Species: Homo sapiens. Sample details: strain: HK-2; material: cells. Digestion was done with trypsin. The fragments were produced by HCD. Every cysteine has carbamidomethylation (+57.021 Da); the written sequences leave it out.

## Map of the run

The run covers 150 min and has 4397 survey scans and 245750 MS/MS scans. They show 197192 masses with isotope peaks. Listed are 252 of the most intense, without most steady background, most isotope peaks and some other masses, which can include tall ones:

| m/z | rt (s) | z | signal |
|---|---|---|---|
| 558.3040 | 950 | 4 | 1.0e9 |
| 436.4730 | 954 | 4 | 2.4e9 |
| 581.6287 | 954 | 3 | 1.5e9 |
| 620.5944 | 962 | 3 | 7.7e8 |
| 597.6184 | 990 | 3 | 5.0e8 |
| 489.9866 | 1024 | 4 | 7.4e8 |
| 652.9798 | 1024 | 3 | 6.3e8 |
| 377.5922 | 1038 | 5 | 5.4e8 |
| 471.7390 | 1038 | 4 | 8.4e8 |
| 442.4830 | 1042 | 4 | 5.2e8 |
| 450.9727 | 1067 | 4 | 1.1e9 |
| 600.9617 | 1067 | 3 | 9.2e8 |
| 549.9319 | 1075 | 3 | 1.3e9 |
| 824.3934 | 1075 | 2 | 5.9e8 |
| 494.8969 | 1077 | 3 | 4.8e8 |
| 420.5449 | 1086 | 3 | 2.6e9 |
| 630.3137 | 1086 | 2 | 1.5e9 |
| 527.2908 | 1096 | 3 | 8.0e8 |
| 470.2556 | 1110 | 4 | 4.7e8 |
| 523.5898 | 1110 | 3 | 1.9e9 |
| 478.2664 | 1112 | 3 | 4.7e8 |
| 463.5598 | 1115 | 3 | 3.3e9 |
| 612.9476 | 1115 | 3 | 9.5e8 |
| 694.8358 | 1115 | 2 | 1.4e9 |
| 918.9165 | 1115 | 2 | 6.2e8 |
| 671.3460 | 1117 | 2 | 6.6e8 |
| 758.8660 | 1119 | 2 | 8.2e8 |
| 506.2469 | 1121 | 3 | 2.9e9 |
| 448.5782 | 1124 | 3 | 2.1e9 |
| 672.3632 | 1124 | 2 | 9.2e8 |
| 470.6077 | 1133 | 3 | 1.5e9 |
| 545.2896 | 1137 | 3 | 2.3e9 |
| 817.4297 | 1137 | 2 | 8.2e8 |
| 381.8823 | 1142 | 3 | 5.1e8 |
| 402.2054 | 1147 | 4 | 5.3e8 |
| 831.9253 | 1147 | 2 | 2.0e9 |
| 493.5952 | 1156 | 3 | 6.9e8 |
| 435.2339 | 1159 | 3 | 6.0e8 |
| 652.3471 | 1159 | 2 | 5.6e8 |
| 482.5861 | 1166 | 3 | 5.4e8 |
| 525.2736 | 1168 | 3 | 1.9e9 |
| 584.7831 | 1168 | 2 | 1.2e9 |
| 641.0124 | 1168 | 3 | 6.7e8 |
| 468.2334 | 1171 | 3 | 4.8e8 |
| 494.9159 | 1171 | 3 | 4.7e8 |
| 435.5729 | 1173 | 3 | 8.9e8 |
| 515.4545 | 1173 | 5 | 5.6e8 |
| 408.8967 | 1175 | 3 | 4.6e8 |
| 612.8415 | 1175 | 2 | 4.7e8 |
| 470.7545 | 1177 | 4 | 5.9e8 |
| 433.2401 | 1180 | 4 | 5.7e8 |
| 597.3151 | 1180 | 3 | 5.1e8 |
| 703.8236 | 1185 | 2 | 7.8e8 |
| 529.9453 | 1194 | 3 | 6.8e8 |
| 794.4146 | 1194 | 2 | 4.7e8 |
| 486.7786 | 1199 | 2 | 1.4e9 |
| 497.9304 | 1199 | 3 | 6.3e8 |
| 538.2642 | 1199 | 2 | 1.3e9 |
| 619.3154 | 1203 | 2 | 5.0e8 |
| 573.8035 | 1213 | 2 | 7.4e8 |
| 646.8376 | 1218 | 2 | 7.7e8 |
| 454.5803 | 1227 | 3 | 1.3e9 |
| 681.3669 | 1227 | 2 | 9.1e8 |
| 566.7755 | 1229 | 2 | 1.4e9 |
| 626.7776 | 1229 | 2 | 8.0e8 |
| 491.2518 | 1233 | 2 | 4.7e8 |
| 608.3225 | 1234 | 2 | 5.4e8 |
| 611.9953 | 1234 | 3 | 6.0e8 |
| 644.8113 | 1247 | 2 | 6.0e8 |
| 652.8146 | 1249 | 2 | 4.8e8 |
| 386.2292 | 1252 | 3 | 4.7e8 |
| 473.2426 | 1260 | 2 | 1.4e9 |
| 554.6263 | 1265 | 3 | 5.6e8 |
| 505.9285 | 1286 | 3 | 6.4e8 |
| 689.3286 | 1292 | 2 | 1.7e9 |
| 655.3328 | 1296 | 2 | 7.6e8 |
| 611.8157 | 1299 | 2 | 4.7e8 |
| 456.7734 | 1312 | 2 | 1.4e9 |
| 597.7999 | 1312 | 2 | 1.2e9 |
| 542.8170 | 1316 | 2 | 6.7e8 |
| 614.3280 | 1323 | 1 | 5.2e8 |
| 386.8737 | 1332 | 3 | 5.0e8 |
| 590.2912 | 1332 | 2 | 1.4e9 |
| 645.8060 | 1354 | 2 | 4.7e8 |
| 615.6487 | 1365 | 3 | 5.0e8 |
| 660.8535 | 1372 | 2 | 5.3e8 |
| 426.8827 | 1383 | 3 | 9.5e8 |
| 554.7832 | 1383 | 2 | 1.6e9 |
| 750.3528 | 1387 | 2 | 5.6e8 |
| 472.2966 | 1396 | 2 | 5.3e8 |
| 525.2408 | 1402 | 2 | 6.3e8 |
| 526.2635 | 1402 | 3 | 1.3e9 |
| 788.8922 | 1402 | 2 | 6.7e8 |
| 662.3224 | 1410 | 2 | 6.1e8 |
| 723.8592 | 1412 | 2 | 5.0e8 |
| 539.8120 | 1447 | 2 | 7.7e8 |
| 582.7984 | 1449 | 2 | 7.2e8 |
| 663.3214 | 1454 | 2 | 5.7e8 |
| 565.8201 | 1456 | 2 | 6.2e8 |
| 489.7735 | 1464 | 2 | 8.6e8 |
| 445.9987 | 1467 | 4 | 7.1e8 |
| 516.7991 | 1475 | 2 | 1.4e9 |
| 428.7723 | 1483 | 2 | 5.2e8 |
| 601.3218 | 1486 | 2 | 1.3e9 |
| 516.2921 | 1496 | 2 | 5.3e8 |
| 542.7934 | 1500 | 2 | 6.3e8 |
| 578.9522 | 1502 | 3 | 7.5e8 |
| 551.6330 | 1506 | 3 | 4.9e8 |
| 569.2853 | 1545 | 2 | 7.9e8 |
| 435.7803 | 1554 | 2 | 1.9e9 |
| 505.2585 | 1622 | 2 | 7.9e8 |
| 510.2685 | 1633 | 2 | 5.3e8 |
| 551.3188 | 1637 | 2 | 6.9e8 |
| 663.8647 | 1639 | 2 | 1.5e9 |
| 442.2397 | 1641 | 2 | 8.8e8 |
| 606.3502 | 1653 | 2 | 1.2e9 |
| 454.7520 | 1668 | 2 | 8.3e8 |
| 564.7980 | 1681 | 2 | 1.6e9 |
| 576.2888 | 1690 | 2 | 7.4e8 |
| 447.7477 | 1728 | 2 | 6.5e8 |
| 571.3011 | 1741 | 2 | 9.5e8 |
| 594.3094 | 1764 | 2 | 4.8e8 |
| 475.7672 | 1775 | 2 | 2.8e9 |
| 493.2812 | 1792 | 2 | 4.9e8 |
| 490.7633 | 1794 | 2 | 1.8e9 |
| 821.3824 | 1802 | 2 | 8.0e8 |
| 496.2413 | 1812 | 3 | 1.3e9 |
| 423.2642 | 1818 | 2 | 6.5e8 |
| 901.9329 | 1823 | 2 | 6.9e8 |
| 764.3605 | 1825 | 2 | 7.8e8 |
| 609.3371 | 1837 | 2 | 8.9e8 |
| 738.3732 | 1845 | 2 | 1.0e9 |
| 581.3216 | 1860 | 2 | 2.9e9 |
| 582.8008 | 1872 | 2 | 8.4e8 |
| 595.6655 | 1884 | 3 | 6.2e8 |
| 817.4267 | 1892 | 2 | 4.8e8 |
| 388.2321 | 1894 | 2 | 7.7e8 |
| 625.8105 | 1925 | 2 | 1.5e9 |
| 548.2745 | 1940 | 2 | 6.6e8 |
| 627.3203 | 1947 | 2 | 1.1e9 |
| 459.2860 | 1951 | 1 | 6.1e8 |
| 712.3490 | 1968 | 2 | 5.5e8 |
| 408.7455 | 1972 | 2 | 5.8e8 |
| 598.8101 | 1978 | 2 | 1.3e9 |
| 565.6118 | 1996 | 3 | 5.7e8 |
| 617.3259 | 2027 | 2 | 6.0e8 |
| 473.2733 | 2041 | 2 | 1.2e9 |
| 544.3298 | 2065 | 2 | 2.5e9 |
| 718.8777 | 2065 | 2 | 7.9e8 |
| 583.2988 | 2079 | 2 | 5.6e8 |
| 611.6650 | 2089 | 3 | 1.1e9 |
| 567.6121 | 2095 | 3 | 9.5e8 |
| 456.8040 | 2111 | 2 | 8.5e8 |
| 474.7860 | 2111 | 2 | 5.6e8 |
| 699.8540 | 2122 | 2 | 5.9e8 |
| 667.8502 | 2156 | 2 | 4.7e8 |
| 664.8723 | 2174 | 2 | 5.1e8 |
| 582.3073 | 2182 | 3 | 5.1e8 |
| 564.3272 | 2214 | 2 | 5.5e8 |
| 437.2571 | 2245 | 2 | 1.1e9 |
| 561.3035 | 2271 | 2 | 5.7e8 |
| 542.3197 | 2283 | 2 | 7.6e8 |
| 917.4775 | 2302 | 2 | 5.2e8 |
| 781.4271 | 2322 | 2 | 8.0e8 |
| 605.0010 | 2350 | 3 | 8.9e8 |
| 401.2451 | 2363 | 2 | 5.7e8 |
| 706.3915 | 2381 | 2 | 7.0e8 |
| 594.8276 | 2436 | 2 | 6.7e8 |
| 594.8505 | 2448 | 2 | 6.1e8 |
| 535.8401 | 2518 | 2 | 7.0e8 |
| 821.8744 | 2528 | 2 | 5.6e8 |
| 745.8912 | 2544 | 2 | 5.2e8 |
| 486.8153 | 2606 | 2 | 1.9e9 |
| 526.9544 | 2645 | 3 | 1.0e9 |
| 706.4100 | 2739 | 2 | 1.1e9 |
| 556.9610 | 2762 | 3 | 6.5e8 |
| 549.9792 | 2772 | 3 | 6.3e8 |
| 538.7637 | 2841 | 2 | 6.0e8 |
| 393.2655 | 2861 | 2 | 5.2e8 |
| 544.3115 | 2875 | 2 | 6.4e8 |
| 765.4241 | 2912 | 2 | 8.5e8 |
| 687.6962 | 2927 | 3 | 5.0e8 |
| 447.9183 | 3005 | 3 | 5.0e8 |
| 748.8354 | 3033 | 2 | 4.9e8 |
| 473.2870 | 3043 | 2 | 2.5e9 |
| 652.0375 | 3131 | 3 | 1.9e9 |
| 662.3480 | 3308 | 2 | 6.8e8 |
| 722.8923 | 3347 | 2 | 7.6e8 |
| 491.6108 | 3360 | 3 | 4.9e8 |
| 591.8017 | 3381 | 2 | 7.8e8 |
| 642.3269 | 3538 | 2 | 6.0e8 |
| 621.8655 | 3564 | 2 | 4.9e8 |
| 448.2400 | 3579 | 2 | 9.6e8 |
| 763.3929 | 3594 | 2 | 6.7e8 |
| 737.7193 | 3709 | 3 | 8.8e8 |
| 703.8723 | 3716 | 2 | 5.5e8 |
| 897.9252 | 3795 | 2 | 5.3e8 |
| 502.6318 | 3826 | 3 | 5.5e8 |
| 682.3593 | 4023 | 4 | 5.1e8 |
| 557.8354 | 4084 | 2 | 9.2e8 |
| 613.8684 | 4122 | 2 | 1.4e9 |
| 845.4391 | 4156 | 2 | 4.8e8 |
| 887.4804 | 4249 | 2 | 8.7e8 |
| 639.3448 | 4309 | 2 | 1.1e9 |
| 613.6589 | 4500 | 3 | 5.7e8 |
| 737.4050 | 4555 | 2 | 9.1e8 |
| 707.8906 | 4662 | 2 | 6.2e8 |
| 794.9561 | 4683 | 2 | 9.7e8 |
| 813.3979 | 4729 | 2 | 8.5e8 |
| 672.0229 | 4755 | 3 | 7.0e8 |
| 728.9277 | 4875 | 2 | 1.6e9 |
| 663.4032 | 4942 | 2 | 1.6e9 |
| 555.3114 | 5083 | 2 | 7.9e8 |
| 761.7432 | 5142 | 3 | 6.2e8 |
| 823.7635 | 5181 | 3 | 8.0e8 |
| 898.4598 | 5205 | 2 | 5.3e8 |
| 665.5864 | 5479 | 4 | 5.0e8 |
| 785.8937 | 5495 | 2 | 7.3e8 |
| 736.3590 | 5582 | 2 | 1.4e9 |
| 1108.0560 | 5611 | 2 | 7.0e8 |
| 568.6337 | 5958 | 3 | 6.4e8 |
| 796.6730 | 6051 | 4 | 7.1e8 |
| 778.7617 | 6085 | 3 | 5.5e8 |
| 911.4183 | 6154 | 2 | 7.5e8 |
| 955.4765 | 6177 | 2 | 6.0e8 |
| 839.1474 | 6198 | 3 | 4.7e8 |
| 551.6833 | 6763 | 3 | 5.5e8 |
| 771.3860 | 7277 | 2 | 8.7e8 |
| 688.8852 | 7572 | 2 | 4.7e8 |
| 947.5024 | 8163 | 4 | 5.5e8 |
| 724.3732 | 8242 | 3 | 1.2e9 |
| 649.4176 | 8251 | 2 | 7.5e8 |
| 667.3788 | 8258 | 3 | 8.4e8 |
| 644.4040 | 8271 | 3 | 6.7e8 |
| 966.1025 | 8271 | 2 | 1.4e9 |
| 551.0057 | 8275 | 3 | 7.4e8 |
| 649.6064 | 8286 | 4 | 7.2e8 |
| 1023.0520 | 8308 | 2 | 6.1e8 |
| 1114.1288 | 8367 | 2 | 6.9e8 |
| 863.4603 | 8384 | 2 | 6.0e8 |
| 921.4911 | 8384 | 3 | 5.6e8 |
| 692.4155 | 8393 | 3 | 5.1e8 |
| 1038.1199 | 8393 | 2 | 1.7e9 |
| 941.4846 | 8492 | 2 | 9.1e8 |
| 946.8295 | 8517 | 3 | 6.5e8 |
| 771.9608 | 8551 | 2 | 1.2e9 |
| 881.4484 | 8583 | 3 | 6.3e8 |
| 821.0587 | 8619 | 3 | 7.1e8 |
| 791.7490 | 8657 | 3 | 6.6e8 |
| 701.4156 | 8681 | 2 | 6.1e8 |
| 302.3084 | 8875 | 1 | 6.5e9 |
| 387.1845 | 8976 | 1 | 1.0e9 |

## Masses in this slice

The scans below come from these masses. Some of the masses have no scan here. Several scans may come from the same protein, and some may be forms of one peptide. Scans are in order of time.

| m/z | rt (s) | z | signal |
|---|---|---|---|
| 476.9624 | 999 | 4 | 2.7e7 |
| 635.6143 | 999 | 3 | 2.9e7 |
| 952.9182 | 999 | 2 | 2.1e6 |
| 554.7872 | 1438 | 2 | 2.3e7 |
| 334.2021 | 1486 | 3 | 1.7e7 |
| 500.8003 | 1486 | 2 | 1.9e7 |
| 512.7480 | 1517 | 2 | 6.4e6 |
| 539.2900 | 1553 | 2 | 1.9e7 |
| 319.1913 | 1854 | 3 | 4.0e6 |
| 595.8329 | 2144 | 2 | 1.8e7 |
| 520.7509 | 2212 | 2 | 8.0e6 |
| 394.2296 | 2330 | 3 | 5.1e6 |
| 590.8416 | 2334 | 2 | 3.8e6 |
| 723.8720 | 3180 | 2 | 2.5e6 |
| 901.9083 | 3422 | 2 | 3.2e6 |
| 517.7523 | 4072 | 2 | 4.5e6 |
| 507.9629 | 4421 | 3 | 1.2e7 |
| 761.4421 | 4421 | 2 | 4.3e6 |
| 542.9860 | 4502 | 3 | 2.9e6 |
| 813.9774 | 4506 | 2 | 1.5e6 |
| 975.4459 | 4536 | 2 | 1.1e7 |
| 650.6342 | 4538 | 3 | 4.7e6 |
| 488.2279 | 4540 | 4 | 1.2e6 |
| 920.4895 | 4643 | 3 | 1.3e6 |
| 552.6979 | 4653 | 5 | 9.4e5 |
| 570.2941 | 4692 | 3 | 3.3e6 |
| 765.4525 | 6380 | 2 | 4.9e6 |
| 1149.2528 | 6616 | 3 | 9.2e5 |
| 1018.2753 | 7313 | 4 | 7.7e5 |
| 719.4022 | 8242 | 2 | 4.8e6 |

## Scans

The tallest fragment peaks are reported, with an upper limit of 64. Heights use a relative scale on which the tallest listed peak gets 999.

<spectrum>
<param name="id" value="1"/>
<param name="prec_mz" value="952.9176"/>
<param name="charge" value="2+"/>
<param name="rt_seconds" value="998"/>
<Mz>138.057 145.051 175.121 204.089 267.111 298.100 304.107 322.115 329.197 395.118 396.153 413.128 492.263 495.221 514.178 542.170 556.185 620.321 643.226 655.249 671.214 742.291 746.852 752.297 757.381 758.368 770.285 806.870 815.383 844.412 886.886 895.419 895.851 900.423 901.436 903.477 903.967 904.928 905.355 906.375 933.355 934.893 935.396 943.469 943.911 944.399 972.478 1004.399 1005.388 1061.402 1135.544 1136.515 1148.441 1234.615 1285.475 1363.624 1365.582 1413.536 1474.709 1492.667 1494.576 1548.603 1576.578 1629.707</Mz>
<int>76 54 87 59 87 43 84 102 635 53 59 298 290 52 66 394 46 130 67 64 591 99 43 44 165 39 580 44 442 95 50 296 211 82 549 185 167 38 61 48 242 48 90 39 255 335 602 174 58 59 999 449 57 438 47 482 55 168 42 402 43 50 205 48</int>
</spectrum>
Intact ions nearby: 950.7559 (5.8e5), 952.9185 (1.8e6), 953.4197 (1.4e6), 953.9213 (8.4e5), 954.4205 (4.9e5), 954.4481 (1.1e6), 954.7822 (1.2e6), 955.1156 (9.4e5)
Candidate peptides:
1. DCHEEVYAGSHQYPGR [0.99]
Peak annotations: 175.12 y1, 329.20 y3, 492.26 y4, 620.32 y5, 757.38 y6, 844.41 y7, 901.44 y8, 972.48 y9, 1135.54 y10, 1234.62 y11, 1363.62 y12, 1492.67 y13, 746.85 y13^2, 815.38 y14^2, 413.13 b3, 542.17 b4, 671.21 b5, 770.29 b6, 933.36 b7, 1004.40 b8, 1061.40 b9, 1148.44 b10, 1285.48 b11, 1413.54 b12, 1474.71 y13-H2O, 806.87 y14-NH3^2, 886.89 y15-NH3^2, 395.12 b3-H2O, 514.18 a4, 742.29 a6, 905.36 a7, 943.91 prec-H2O^2, 944.40 prec-NH3^2, 267.11 int HE, 298.10 int CH, 396.15 int HEE, 495.22 int HEEV, 556.19 int CHEE

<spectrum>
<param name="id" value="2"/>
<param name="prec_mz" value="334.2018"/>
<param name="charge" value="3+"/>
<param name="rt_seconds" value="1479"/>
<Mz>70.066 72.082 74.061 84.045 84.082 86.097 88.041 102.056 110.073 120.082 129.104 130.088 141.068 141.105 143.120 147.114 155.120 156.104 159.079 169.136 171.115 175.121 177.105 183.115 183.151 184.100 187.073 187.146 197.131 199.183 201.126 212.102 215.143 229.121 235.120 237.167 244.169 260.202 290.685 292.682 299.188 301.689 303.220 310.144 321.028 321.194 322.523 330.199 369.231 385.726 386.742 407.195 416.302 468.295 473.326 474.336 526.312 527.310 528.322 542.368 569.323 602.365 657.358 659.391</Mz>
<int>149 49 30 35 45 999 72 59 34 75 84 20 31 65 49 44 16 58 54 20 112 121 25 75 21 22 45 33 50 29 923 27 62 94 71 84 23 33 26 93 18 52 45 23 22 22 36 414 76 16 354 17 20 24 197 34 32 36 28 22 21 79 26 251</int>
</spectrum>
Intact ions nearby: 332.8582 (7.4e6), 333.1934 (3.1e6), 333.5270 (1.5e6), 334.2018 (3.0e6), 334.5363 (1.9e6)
Candidate peptides:
1. DLLGEGLKR [0.99]
Peak annotations: 175.12 y1, 303.22 y2, 416.30 y3, 473.33 y4, 237.17 y4^2, 602.37 y5, 301.69 y5^2, 659.39 y6, 330.20 y6^2, 386.74 y7^2, 229.12 b2, 292.68 y5-H2O^2, 321.19 y6-H2O^2, 88.04 a1, 201.13 a2, 143.12 int LG-CO, 159.08 int GE-CO, 171.12 int LG, 187.07 int GE, 84.05 immonium E-H2O, 84.08 immonium K-NH3, 86.10 immonium L/I, 102.06 immonium E

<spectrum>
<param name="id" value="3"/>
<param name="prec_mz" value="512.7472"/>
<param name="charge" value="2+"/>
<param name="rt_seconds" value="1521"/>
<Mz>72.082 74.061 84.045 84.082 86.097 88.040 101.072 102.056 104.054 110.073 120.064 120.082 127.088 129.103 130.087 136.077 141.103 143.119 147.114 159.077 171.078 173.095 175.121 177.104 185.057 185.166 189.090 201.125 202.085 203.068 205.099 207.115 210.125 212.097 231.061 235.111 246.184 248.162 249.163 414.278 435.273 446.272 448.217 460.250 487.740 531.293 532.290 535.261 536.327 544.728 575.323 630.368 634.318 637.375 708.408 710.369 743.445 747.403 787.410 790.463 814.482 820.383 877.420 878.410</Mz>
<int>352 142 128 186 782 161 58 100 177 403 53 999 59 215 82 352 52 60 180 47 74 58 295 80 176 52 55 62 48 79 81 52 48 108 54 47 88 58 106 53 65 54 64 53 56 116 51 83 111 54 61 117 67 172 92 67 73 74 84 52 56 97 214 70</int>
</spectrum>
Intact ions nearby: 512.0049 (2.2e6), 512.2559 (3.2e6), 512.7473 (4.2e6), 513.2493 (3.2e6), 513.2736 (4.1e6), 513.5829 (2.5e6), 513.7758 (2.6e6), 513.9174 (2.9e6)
Candidate peptides:
1. FGGEVSWDK [0.90]
Peak annotations: 147.11 y1, 448.22 y3, 535.26 y4, 634.32 y5, 820.38 y7, 877.42 y8, 205.10 b2, 129.10 y1-H2O, 130.09 y1-NH3, 177.10 a2, 72.08 immonium V, 84.05 immonium E-H2O, 84.08 immonium K-NH3, 88.04 immonium D, 102.06 immonium E, 120.08 immonium F

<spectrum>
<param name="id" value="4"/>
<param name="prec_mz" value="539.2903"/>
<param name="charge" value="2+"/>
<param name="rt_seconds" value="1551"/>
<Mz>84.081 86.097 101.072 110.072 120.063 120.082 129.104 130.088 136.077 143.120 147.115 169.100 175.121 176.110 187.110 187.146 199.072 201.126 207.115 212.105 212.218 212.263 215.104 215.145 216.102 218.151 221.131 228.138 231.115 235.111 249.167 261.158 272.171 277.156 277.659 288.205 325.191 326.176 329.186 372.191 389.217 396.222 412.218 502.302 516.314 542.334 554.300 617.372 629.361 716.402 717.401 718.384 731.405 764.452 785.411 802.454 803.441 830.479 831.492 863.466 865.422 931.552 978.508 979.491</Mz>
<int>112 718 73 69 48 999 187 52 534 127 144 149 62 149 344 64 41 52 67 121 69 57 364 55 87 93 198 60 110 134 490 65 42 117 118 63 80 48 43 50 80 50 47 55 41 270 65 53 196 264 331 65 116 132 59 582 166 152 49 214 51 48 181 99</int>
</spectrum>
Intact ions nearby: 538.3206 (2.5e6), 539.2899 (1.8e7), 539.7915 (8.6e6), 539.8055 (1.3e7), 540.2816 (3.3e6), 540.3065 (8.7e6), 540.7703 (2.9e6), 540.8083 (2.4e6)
Candidate peptides:
1. VDFSSPNIAK [0.99]
Peak annotations: 147.12 y1, 218.15 y2, 542.33 y5, 629.36 y6, 716.40 y7, 863.47 y8, 978.51 y9, 215.10 b2, 129.10 y1-H2O, 130.09 y1-NH3, 201.13 y2-NH3, 187.11 a2, 325.19 int PNI, 84.08 immonium K-NH3, 86.10 immonium L/I, 120.08 immonium F

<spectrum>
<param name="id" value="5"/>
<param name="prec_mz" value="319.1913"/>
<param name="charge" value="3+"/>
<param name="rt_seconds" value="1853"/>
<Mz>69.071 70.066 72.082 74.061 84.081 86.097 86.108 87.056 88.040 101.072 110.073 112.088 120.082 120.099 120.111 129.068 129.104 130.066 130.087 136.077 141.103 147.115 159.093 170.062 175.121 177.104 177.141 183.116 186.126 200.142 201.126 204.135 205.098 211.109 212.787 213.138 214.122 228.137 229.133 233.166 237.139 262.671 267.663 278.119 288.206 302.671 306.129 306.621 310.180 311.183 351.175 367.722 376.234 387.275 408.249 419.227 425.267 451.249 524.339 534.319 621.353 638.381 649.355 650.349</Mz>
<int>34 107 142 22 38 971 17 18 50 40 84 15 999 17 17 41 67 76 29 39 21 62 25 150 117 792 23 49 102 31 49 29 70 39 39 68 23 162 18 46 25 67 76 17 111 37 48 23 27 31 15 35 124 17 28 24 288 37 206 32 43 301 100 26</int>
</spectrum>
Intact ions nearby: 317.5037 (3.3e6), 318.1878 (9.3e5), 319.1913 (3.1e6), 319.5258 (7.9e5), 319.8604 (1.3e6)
Candidate peptides:
1. GFINVHLR [0.99]
Peak annotations: 175.12 y1, 288.21 y2, 425.27 y3, 213.14 y3^2, 524.34 y4, 262.67 y4^2, 638.38 y5, 376.23 y6^2, 205.10 b2, 621.35 y5-NH3, 311.18 y5-NH3^2, 367.72 y6-NH3^2, 650.35 b6-H2O, 177.10 a2, 186.13 int NV-CO, 200.14 int IN-CO, 214.12 int NV, 228.14 int IN, 237.14 int VH, 72.08 immonium V, 86.10 immonium L/I, 87.06 immonium N, 110.07 immonium H, 112.09 immonium R-NH3, 120.08 immonium F

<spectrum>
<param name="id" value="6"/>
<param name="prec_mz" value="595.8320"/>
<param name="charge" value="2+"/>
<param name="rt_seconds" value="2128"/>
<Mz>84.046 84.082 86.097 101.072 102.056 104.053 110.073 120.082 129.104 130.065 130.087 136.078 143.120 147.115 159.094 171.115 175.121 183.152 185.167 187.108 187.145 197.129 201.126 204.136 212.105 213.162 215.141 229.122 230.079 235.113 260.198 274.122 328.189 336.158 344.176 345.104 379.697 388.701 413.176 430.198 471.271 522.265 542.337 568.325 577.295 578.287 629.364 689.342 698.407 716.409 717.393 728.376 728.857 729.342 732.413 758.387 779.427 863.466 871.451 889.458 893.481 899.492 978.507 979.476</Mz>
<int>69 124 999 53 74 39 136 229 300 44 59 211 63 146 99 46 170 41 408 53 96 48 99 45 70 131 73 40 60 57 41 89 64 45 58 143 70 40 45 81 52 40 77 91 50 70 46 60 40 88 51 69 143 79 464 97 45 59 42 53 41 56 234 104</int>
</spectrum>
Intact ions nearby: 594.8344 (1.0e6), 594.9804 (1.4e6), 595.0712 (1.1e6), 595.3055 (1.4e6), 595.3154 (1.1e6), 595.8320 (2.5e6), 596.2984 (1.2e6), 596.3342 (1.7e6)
Against scan 4, this peptide measures about 113.08 Da heavier. Recurring here: scan 4's y1, y5, y6, y7, y8 and y9. Moved by the same mass: scan 4's b2 to 328.19 (b3 here).
Candidate peptides:
1. IVDFSSPNIAK [0.99]
Peak annotations: 147.12 y1, 542.34 y5, 629.36 y6, 716.41 y7, 863.47 y8, 978.51 y9, 213.16 b2, 328.19 b3, 129.10 y1-H2O, 130.09 y1-NH3, 201.13 y2-NH3, 728.38 b7-H2O, 185.17 a2, 84.08 immonium K-NH3, 86.10 immonium L/I, 120.08 immonium F

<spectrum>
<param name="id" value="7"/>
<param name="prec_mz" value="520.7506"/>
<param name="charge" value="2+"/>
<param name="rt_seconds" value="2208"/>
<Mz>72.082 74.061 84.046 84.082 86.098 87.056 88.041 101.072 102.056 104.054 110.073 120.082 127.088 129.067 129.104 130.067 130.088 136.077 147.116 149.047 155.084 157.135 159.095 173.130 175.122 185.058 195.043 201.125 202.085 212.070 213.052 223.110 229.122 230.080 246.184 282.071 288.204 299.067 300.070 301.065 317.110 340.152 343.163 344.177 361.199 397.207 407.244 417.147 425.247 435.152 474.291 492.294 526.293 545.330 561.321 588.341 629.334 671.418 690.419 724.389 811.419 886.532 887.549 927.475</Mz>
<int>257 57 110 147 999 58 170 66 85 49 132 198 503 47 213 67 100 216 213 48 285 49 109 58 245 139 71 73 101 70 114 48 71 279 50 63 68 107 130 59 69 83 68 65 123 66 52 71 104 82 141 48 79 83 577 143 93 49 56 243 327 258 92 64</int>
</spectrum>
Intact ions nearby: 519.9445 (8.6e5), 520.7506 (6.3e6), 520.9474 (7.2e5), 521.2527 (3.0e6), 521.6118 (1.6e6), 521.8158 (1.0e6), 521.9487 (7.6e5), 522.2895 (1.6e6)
Candidate peptides:
1. DNSYSLWR [0.99]
Peak annotations: 175.12 y1, 361.20 y2, 474.29 y3, 561.32 y4, 724.39 y5, 811.42 y6, 230.08 b2, 317.11 b3, 344.18 y2-NH3, 397.21 y6-H2O^2, 212.07 b2-H2O, 213.05 b2-NH3, 88.04 a1, 202.09 a2, 173.13 int SL-CO, 201.13 int SL, 86.10 immonium L/I, 87.06 immonium N, 136.08 immonium Y, 159.10 immonium W

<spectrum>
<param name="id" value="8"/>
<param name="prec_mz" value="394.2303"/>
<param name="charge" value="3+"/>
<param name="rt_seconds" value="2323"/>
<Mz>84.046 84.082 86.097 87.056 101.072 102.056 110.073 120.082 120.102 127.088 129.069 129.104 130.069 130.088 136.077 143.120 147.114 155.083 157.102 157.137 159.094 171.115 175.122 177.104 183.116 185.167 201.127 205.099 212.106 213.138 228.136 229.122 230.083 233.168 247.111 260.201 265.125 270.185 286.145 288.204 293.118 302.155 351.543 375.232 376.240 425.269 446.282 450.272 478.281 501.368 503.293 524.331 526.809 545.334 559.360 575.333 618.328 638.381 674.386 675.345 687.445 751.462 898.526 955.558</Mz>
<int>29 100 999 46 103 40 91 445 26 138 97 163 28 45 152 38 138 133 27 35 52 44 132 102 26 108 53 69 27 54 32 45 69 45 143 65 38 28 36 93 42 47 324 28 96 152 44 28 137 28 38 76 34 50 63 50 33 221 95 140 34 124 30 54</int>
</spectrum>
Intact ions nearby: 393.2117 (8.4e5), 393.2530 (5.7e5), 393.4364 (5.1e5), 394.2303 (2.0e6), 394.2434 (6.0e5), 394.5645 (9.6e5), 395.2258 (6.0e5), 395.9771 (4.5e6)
Compared with scan 5, the neutral mass is about 225.12 Da heavier. Shared peaks include that scan's y1, y2, y3, y3^2, y4, y5 and y6^2.
Candidate peptides:
1. AGPGFINVHLR [0.99]
Peak annotations: 175.12 y1, 288.20 y2, 425.27 y3, 213.14 y3^2, 524.33 y4, 638.38 y5, 751.46 y6, 376.24 y6^2, 898.53 y7, 955.56 y8, 478.28 y8^2, 526.81 y9^2, 351.54 y9^3, 129.07 b2, 265.13 b4-H2O, 101.07 a2, 127.09 int GP-CO, 155.08 int GP, 177.10 int GF-CO, 205.10 int GF, 212.11 int GPG, 228.14 int IN, 302.16 int PGF, 86.10 immonium L/I, 87.06 immonium N, 110.07 immonium H, 120.08 immonium F

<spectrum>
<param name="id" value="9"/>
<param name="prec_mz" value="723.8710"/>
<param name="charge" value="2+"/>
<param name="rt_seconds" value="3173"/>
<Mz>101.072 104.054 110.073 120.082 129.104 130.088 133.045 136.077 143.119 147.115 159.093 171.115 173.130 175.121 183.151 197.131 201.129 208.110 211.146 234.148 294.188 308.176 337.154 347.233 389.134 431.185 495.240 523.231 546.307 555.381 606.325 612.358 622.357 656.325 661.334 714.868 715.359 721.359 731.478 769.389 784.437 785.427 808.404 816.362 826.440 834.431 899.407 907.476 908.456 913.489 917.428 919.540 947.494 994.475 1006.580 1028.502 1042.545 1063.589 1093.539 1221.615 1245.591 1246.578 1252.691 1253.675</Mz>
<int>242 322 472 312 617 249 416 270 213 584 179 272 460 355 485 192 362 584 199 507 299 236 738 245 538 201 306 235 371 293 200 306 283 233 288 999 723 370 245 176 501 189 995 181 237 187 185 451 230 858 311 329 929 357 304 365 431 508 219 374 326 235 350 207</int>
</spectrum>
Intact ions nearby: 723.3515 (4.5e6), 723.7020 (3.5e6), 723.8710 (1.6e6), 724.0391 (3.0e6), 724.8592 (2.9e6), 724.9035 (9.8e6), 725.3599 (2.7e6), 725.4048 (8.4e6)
Candidate peptides:
1. QPQWVFDSVNAR [0.99]
Peak annotations: 175.12 y1, 546.31 y5, 661.33 y6, 808.40 y7, 907.48 y8, 1221.62 y10, 208.11 b2-H2O, 337.15 b3-NH3, 523.23 b4-NH3, 101.07 a1, 714.87 prec-H2O^2, 715.36 prec-NH3^2, 120.08 immonium F, 159.09 immonium W

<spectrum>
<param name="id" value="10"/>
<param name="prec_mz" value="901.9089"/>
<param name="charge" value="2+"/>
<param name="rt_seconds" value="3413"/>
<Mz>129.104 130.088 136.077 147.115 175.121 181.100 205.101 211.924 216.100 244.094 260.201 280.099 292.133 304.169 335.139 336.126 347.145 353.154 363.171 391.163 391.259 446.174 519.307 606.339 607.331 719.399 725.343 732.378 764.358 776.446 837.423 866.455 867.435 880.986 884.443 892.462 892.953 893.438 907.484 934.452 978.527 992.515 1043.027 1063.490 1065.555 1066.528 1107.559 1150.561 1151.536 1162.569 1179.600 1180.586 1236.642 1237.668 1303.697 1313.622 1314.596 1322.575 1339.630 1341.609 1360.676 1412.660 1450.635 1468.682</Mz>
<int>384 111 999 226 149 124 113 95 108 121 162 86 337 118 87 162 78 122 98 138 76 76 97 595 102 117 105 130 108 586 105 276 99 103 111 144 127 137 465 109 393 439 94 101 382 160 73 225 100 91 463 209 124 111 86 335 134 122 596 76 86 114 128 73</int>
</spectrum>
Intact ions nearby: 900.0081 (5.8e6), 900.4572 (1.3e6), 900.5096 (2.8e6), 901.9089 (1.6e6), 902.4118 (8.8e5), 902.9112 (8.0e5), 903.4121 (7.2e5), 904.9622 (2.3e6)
Candidate peptides:
1. GDYQCNSAMGISQMLK [0.99]
Peak annotations: 147.12 y1, 260.20 y2, 519.31 y4, 606.34 y5, 776.45 y7, 907.48 y8, 978.53 y9, 1065.56 y10, 1179.60 y11, 1339.63 y12, 336.13 b3, 129.10 y1-H2O, 130.09 y1-NH3, 1162.57 y11-NH3, 725.34 y13-H2O^2, 446.17 b4-H2O, 216.10 int SQ, 292.13 int YQ, 347.15 int SQM, 136.08 immonium Y

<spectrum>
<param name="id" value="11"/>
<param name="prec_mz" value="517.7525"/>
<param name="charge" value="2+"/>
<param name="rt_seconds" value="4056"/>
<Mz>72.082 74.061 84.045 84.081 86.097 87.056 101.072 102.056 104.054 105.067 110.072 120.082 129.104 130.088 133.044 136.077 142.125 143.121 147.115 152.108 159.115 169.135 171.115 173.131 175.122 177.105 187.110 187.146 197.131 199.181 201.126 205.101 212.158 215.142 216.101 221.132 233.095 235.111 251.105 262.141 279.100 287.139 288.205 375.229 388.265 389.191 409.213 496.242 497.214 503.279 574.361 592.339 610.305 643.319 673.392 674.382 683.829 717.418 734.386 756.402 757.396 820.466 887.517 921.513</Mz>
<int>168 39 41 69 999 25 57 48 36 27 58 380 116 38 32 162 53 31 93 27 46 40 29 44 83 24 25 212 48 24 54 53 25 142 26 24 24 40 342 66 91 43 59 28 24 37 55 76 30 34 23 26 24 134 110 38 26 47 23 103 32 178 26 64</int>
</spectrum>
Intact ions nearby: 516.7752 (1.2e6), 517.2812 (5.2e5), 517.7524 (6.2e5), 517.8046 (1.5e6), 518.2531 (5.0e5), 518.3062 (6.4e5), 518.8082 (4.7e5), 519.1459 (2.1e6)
Candidate peptides:
1. DYIFSFDK [0.99]
Peak annotations: 147.12 y1, 262.14 y2, 409.21 y3, 496.24 y4, 643.32 y5, 756.40 y6, 279.10 b2, 129.10 y1-H2O, 130.09 y1-NH3, 251.11 a2, 235.11 int FS, 84.08 immonium K-NH3, 86.10 immonium L/I, 120.08 immonium F, 136.08 immonium Y

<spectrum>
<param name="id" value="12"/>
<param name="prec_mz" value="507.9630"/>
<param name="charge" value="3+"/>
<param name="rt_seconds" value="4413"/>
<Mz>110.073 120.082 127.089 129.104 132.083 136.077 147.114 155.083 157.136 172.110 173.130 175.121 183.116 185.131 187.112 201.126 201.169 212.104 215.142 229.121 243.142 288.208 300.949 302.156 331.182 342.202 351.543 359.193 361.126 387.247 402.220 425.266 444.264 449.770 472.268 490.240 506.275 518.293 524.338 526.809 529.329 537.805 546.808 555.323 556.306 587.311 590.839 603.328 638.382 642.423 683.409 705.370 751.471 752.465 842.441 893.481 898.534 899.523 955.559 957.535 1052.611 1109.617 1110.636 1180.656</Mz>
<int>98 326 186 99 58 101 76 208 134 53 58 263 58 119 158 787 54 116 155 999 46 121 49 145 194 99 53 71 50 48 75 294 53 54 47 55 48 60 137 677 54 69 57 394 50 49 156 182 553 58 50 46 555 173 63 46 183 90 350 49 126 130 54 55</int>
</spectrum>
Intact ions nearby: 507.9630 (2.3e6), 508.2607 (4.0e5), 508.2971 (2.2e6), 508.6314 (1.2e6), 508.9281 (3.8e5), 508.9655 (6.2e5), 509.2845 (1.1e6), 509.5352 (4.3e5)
Compared with scan 8, the neutral mass is about 341.20 Da heavier. The peaks in common include that scan's y2, y3, y4, y5, y6, y7, y8 and y9^2.
Candidate peptides:
1. VEIAGPGFINVHLR [0.99]
Peak annotations: 175.12 y1, 288.21 y2, 425.27 y3, 524.34 y4, 638.38 y5, 751.47 y6, 898.53 y7, 449.77 y7^2, 955.56 y8, 1052.61 y9, 526.81 y9^2, 555.32 y10^2, 1180.66 y11, 590.84 y11^2, 229.12 b2, 342.20 b3, 518.29 y9-NH3^2, 546.81 y10-NH3^2, 201.13 a2, 127.09 int GP-CO, 155.08 int GP, 157.14 int IA-CO, 185.13 int IA, 212.10 int GPG, 302.16 int PGF, 110.07 immonium H, 120.08 immonium F

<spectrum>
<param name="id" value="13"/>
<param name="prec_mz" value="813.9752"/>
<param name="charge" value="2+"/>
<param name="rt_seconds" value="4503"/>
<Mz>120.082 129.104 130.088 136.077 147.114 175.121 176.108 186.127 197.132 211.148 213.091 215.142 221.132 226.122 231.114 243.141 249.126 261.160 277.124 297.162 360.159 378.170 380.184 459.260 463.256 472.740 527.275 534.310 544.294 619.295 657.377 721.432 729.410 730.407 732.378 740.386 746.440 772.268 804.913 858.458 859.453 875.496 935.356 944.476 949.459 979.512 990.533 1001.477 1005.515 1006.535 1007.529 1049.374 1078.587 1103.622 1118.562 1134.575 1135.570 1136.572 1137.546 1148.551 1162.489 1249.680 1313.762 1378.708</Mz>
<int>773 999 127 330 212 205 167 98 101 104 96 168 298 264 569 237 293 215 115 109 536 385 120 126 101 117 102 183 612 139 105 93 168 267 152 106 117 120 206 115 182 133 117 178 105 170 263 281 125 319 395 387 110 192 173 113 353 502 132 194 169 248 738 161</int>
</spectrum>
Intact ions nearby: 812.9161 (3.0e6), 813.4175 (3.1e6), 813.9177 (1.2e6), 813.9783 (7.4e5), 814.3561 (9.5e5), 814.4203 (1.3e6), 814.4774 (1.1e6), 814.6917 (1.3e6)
Candidate peptides:
1. ANKPLLDEIVPVYR [0.95]
Peak annotations: 175.12 y1, 534.31 y4, 990.53 y8, 1103.62 y9, 1313.76 y11, 721.43 y12^2, 297.16 b3-NH3, 136.08 immonium Y

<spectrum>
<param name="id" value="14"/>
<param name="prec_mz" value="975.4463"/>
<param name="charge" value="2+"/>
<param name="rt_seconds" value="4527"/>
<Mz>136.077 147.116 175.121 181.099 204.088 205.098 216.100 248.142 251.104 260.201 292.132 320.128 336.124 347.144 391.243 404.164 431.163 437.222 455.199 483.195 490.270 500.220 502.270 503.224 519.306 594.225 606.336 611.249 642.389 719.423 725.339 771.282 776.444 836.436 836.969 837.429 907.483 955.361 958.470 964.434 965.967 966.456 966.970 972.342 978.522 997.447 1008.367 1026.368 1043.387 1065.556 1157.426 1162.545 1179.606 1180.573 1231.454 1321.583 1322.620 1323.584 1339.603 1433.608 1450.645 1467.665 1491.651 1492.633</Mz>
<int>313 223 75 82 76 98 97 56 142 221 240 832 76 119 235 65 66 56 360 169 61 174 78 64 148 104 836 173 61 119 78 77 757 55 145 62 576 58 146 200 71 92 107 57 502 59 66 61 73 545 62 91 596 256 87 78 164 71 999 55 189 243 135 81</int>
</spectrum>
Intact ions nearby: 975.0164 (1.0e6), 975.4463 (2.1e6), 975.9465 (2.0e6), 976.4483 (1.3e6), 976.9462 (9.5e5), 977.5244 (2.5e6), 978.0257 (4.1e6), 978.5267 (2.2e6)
Against scan 10, the neutral mass is about 147.07 Da heavier. Recurring here: that scan's y4, y5, y7, y8, y9, y10, y11 and y12. Moved by the same mass: that scan's b3 to 483.20 (b4 here).
Candidate peptides:
1. FGDYQCNSAMGISQMLK [0.99]
Peak annotations: 147.12 y1, 260.20 y2, 391.24 y3, 519.31 y4, 606.34 y5, 719.42 y6, 776.44 y7, 907.48 y8, 978.52 y9, 1065.56 y10, 1179.61 y11, 1339.60 y12, 1467.67 y13, 205.10 b2, 320.13 b3, 483.20 b4, 611.25 b5, 771.28 b6, 972.34 b8, 1043.39 b9, 1231.45 b11, 502.27 y4-NH3, 1162.55 y11-NH3, 1322.62 y12-NH3, 1450.65 y13-NH3, 725.34 y13-H2O^2, 594.23 b5-NH3, 1026.37 b9-NH3, 1157.43 b10-NH3, 292.13 a3, 455.20 a4, 966.46 prec-H2O^2, 216.10 int SQ, 336.12 int GDY, 347.14 int SQM, 404.16 int NSAM, 136.08 immonium Y

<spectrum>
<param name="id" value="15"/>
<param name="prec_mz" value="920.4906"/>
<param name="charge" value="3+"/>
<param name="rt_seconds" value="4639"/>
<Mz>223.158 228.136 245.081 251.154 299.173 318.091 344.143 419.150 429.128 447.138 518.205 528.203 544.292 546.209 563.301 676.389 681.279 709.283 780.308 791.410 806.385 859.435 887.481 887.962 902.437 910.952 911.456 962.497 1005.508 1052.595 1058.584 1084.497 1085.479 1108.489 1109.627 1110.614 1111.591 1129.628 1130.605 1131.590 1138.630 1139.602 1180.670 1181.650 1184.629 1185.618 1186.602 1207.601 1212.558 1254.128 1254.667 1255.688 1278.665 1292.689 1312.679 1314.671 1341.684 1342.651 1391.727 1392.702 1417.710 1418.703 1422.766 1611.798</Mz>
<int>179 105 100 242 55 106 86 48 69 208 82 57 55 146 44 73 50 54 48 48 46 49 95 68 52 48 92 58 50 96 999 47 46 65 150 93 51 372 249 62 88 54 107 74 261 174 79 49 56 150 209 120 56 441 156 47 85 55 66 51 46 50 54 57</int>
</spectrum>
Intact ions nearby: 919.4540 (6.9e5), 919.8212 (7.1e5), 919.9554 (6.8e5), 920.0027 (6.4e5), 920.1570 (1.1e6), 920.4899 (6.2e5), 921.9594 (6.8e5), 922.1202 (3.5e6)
Candidate peptides:
1. HLPDNECIEKVEIAGPGFINVHLR via the M+2 peak [0.75]
2. something else [0.25]
Peak annotations: 1052.60 y9, 1109.63 y10, 1180.67 y11, 1422.77 y13, 1254.13 y22^2, 251.15 b2, 1108.49 b9, 1139.60 y20-NH3^2, 223.16 a2

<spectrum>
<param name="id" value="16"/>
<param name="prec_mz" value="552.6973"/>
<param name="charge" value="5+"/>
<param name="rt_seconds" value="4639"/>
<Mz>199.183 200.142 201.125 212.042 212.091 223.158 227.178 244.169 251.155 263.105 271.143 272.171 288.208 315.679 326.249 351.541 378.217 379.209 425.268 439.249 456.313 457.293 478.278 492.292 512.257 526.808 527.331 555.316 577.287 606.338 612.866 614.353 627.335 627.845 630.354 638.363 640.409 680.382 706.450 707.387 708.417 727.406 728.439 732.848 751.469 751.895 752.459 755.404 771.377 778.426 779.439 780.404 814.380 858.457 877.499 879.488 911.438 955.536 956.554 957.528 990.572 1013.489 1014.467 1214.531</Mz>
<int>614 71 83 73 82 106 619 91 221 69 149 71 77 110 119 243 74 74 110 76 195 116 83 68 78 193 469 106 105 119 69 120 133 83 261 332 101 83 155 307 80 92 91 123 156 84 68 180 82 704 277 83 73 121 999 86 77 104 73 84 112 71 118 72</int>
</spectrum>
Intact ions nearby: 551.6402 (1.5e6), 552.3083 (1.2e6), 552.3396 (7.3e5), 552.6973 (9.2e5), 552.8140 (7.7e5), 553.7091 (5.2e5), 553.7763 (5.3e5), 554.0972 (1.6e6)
Candidate peptides:
1. HLPDNECIEKVEIAGPGFINVHLR via the M+2 peak [0.75]
2. something else [0.25]
Peak annotations: 288.21 y2, 425.27 y3, 638.36 y5, 751.47 y6, 955.54 y8, 478.28 y8^2, 526.81 y9^2, 351.54 y9^3, 555.32 y10^2, 251.16 b2, 577.29 b5, 732.85 b12^2, 223.16 a2

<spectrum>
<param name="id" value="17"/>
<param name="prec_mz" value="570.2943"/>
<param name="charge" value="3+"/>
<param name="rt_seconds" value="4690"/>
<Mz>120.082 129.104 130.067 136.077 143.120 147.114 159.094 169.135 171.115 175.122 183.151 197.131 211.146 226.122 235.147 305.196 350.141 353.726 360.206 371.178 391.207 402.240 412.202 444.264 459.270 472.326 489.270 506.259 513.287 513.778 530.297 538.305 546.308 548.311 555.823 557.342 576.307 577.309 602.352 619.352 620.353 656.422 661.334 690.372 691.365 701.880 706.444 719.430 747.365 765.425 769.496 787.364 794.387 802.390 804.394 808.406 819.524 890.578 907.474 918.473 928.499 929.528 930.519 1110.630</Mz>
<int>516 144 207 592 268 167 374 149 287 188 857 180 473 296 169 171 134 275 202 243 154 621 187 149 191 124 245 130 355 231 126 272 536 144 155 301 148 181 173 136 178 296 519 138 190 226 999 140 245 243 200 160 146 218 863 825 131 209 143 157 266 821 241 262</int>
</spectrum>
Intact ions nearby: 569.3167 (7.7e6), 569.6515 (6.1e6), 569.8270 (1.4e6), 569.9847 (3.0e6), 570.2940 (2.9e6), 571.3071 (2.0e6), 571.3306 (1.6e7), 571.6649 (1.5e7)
Against scan 9, this peptide measures about 262.13 Da heavier. Shared peaks include that scan's y1, y5, y6, y7 and y8.
Candidate peptides:
1. YVQPQWVFDSVNAR [0.90]
Peak annotations: 175.12 y1, 360.21 y3, 459.27 y4, 546.31 y5, 661.33 y6, 808.41 y7, 907.47 y8, 391.21 b3, 802.39 b6, 235.15 a2, 350.14 int FDS, 412.20 int PQW, 120.08 immonium F, 136.08 immonium Y, 159.09 immonium W

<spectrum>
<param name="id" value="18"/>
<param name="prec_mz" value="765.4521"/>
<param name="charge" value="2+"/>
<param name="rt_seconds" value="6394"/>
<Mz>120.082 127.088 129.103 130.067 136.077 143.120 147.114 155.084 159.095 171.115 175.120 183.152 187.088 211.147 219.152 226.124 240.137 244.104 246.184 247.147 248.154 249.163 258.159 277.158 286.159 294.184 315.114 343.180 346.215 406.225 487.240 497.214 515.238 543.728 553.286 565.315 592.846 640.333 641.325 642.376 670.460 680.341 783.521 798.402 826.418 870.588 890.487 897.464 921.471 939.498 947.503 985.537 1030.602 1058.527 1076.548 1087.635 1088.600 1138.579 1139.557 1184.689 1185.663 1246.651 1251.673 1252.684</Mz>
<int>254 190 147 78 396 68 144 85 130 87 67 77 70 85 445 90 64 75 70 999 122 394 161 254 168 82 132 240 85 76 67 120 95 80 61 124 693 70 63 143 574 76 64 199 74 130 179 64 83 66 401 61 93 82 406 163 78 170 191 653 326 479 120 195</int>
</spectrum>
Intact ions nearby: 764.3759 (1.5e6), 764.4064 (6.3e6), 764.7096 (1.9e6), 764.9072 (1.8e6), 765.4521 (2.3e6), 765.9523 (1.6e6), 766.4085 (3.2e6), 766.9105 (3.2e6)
Candidate peptides:
1. VFVPGCSIPLTIVK [0.99]
Peak annotations: 147.11 y1, 246.18 y2, 670.46 y6, 783.52 y7, 870.59 y8, 1030.60 y9, 1087.64 y10, 1184.69 y11, 592.85 y11^2, 642.38 y12^2, 247.15 b2, 346.22 b3, 129.10 y1-H2O, 939.50 b9-H2O, 219.15 a2, 315.11 int PGC, 120.08 immonium F

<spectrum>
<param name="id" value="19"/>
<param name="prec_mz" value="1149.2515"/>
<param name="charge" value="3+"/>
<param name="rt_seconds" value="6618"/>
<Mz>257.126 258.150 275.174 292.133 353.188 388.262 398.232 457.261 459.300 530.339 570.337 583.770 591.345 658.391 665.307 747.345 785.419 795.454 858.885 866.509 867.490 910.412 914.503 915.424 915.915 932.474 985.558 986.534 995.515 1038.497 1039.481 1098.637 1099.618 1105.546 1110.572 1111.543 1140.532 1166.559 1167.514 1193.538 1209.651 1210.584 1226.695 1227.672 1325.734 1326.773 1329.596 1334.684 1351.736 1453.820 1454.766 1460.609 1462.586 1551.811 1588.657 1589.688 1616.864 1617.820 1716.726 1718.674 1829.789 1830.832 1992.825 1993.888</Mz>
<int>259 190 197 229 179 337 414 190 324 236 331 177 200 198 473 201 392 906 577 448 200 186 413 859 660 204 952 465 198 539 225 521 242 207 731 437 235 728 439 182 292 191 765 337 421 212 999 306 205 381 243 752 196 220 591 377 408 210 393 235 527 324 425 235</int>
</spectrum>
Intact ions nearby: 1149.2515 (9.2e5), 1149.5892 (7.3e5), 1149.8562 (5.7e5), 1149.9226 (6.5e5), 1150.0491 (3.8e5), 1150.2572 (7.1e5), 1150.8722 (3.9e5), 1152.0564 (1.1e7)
Candidate peptides:
1. [Gln->pyro-Glu]-QLQEQHYQQYMQQLYQVQLAQQQAALQK [0.99]
Peak annotations: 275.17 y2, 388.26 y3, 459.30 y4, 530.34 y5, 658.39 y6, 914.50 y8, 985.56 y9, 1098.64 y10, 1226.70 y11, 1325.73 y12, 1453.82 y13, 1616.86 y14, 353.19 b3, 747.35 b6, 910.41 b7, 583.77 b9^2, 1329.60 b10, 665.31 b10^2, 1460.61 b11, 1588.66 b12, 1716.73 b13, 858.89 b13^2, 915.42 b14^2, 258.15 y2-NH3, 1209.65 y11-NH3, 257.13 int QQ, 292.13 int YQ

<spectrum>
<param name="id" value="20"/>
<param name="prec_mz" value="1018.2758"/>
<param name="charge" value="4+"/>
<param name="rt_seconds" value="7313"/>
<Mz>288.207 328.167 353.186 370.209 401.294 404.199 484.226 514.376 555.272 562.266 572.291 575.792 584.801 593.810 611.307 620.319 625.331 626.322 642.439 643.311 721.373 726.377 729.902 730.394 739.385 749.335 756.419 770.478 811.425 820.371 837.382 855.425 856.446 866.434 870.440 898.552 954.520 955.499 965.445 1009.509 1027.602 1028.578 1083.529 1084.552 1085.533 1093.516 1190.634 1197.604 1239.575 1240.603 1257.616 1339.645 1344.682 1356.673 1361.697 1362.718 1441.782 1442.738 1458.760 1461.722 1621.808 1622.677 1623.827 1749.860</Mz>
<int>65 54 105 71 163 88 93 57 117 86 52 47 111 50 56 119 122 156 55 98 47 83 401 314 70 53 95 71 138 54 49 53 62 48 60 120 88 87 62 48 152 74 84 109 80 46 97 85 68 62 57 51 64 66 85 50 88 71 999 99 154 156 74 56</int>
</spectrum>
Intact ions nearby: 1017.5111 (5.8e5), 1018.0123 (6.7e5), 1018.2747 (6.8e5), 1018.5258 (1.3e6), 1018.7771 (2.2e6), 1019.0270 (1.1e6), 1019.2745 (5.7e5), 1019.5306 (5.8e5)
Candidate peptides:
1. QQIMAALNSQTAVQFQQYAAQQYPGNYEQQQILIR [0.99]
Peak annotations: 288.21 y2, 401.29 y3, 514.38 y4, 642.44 y5, 770.48 y6, 898.55 y7, 1027.60 y8, 1190.63 y9, 1361.70 y11, 1458.76 y12, 729.90 y12^2, 1621.81 y13, 811.43 y13^2, 1749.86 y14, 1442.74 y24^2, 370.21 b3, 572.29 b5, 643.31 b6, 756.42 b7, 870.44 b8, 1085.53 b10, 1257.62 b12, 1356.67 b13, 1344.68 y11-NH3, 721.37 y12-NH3^2, 866.43 y14-H2O^2, 1083.53 y18-NH3^2, 353.19 b3-NH3, 484.23 b4-NH3, 739.39 b7-NH3, 1240.60 b12-NH3, 1339.65 b13-NH3

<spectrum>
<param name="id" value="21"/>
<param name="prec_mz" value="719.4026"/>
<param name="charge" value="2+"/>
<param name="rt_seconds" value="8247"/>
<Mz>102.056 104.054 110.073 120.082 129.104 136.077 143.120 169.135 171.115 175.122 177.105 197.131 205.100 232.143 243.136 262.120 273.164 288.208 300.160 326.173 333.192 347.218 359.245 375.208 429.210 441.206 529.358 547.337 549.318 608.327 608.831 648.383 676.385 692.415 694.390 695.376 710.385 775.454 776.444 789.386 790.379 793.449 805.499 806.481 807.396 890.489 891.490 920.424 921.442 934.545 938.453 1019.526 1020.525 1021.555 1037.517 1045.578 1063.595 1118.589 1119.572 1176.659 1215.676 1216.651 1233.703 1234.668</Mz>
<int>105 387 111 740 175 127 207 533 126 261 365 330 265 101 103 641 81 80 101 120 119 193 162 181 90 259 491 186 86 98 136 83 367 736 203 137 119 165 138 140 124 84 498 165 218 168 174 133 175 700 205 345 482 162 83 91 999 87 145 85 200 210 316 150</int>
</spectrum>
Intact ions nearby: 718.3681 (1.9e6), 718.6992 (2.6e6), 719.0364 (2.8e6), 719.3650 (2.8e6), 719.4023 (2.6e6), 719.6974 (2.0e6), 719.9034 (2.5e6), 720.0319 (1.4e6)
Candidate peptides:
1. GFGLEELYGLALR [0.99]
Peak annotations: 175.12 y1, 288.21 y2, 359.25 y3, 529.36 y5, 692.42 y6, 805.50 y7, 934.55 y8, 1063.60 y9, 1233.70 y11, 205.10 b2, 262.12 b3, 375.21 b4, 1045.58 y9-H2O, 1215.68 y11-H2O, 177.11 a2, 143.12 int GL-CO, 171.12 int GL, 243.14 int LE, 300.16 int GLE, 102.06 immonium E, 120.08 immonium F, 136.08 immonium Y

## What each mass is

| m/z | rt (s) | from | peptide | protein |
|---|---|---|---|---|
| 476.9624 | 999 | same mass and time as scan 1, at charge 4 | DCHEEVYAGSHQYPGR | ACBD3 |
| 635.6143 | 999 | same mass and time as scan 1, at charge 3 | DCHEEVYAGSHQYPGR | ACBD3 |
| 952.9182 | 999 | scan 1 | DCHEEVYAGSHQYPGR | ACBD3 |
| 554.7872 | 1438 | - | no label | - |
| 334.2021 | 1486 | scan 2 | DLLGEGLKR | RARS1 |
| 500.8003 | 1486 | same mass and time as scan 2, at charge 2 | DLLGEGLKR | RARS1 |
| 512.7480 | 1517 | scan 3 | FGGEVSWDK | PES1 |
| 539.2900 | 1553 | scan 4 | VDFSSPNIAK | RARS1 |
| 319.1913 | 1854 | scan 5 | GFINVHLR | RARS1 |
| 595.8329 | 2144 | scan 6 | IVDFSSPNIAK | RARS1 |
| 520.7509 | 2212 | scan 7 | DNSYSLWR | ACBD3 |
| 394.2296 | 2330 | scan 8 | AGPGFINVHLR | RARS1 |
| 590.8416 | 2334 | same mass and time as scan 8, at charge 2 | AGPGFINVHLR | RARS1 |
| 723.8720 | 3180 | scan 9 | QPQWVFDSVNAR | PES1 |
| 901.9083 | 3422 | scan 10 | GDYQCNSAMGISQMLK | RARS1 |
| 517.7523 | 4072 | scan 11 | DYIFSFDK | RARS1 |
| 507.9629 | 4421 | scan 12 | VEIAGPGFINVHLR | RARS1 |
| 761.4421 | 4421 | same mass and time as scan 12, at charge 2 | VEIAGPGFINVHLR | RARS1 |
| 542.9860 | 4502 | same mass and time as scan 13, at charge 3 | ANKPLLDEIVPVYR | ACBD3 |
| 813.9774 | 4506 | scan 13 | ANKPLLDEIVPVYR | ACBD3 |
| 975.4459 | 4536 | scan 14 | FGDYQCNSAMGISQMLK | RARS1 |
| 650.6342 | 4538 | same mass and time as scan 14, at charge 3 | FGDYQCNSAMGISQMLK | RARS1 |
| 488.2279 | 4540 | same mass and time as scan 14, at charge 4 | FGDYQCNSAMGISQMLK | RARS1 |
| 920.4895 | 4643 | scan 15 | HLPDNECIEKVEIAGPGFINVHLR via the M+2 peak (uncertain) | RARS1, if the peptide is right |
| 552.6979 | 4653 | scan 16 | HLPDNECIEKVEIAGPGFINVHLR via the M+2 peak (uncertain) | RARS1, if the peptide is right |
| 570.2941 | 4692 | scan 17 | YVQPQWVFDSVNAR | PES1 |
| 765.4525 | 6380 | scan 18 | VFVPGCSIPLTIVK | RARS1 |
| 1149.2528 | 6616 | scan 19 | [Gln->pyro-Glu]-QLQEQHYQQYMQQLYQVQLAQQQAALQK | ACBD3 |
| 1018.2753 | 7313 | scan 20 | QQIMAALNSQTAVQFQQYAAQQYPGNYEQQQILIR | ACBD3 |
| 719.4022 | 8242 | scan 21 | GFGLEELYGLALR | ACBD3 |

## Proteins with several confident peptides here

- Scans 1, 7, 13, 19, 20 and 21: 6 peptides of Golgi resident protein GCP60 (ACBD3, Q9H3P7). These scans cover residues 80-92, 244-306, 471-484, 486-501 and 509-516 of its 528 residues.
- Scans 2, 4, 5, 6, 8, 10, 11, 12, 14 and 18: 10 peptides of Arginine--tRNA ligase, cytoplasmic (RARS1, P54136). These scans cover residues 110-126, 154-167, 195-205, 364-377, 464-472 and 515-522 of its 660 residues. Scans 15 and 16 may belong here too.
- Scans 3, 9 and 17: 3 peptides of Pescadillo homolog (PES1, O00541). These scans cover residues 350-358 and 392-405 of its 588 residues.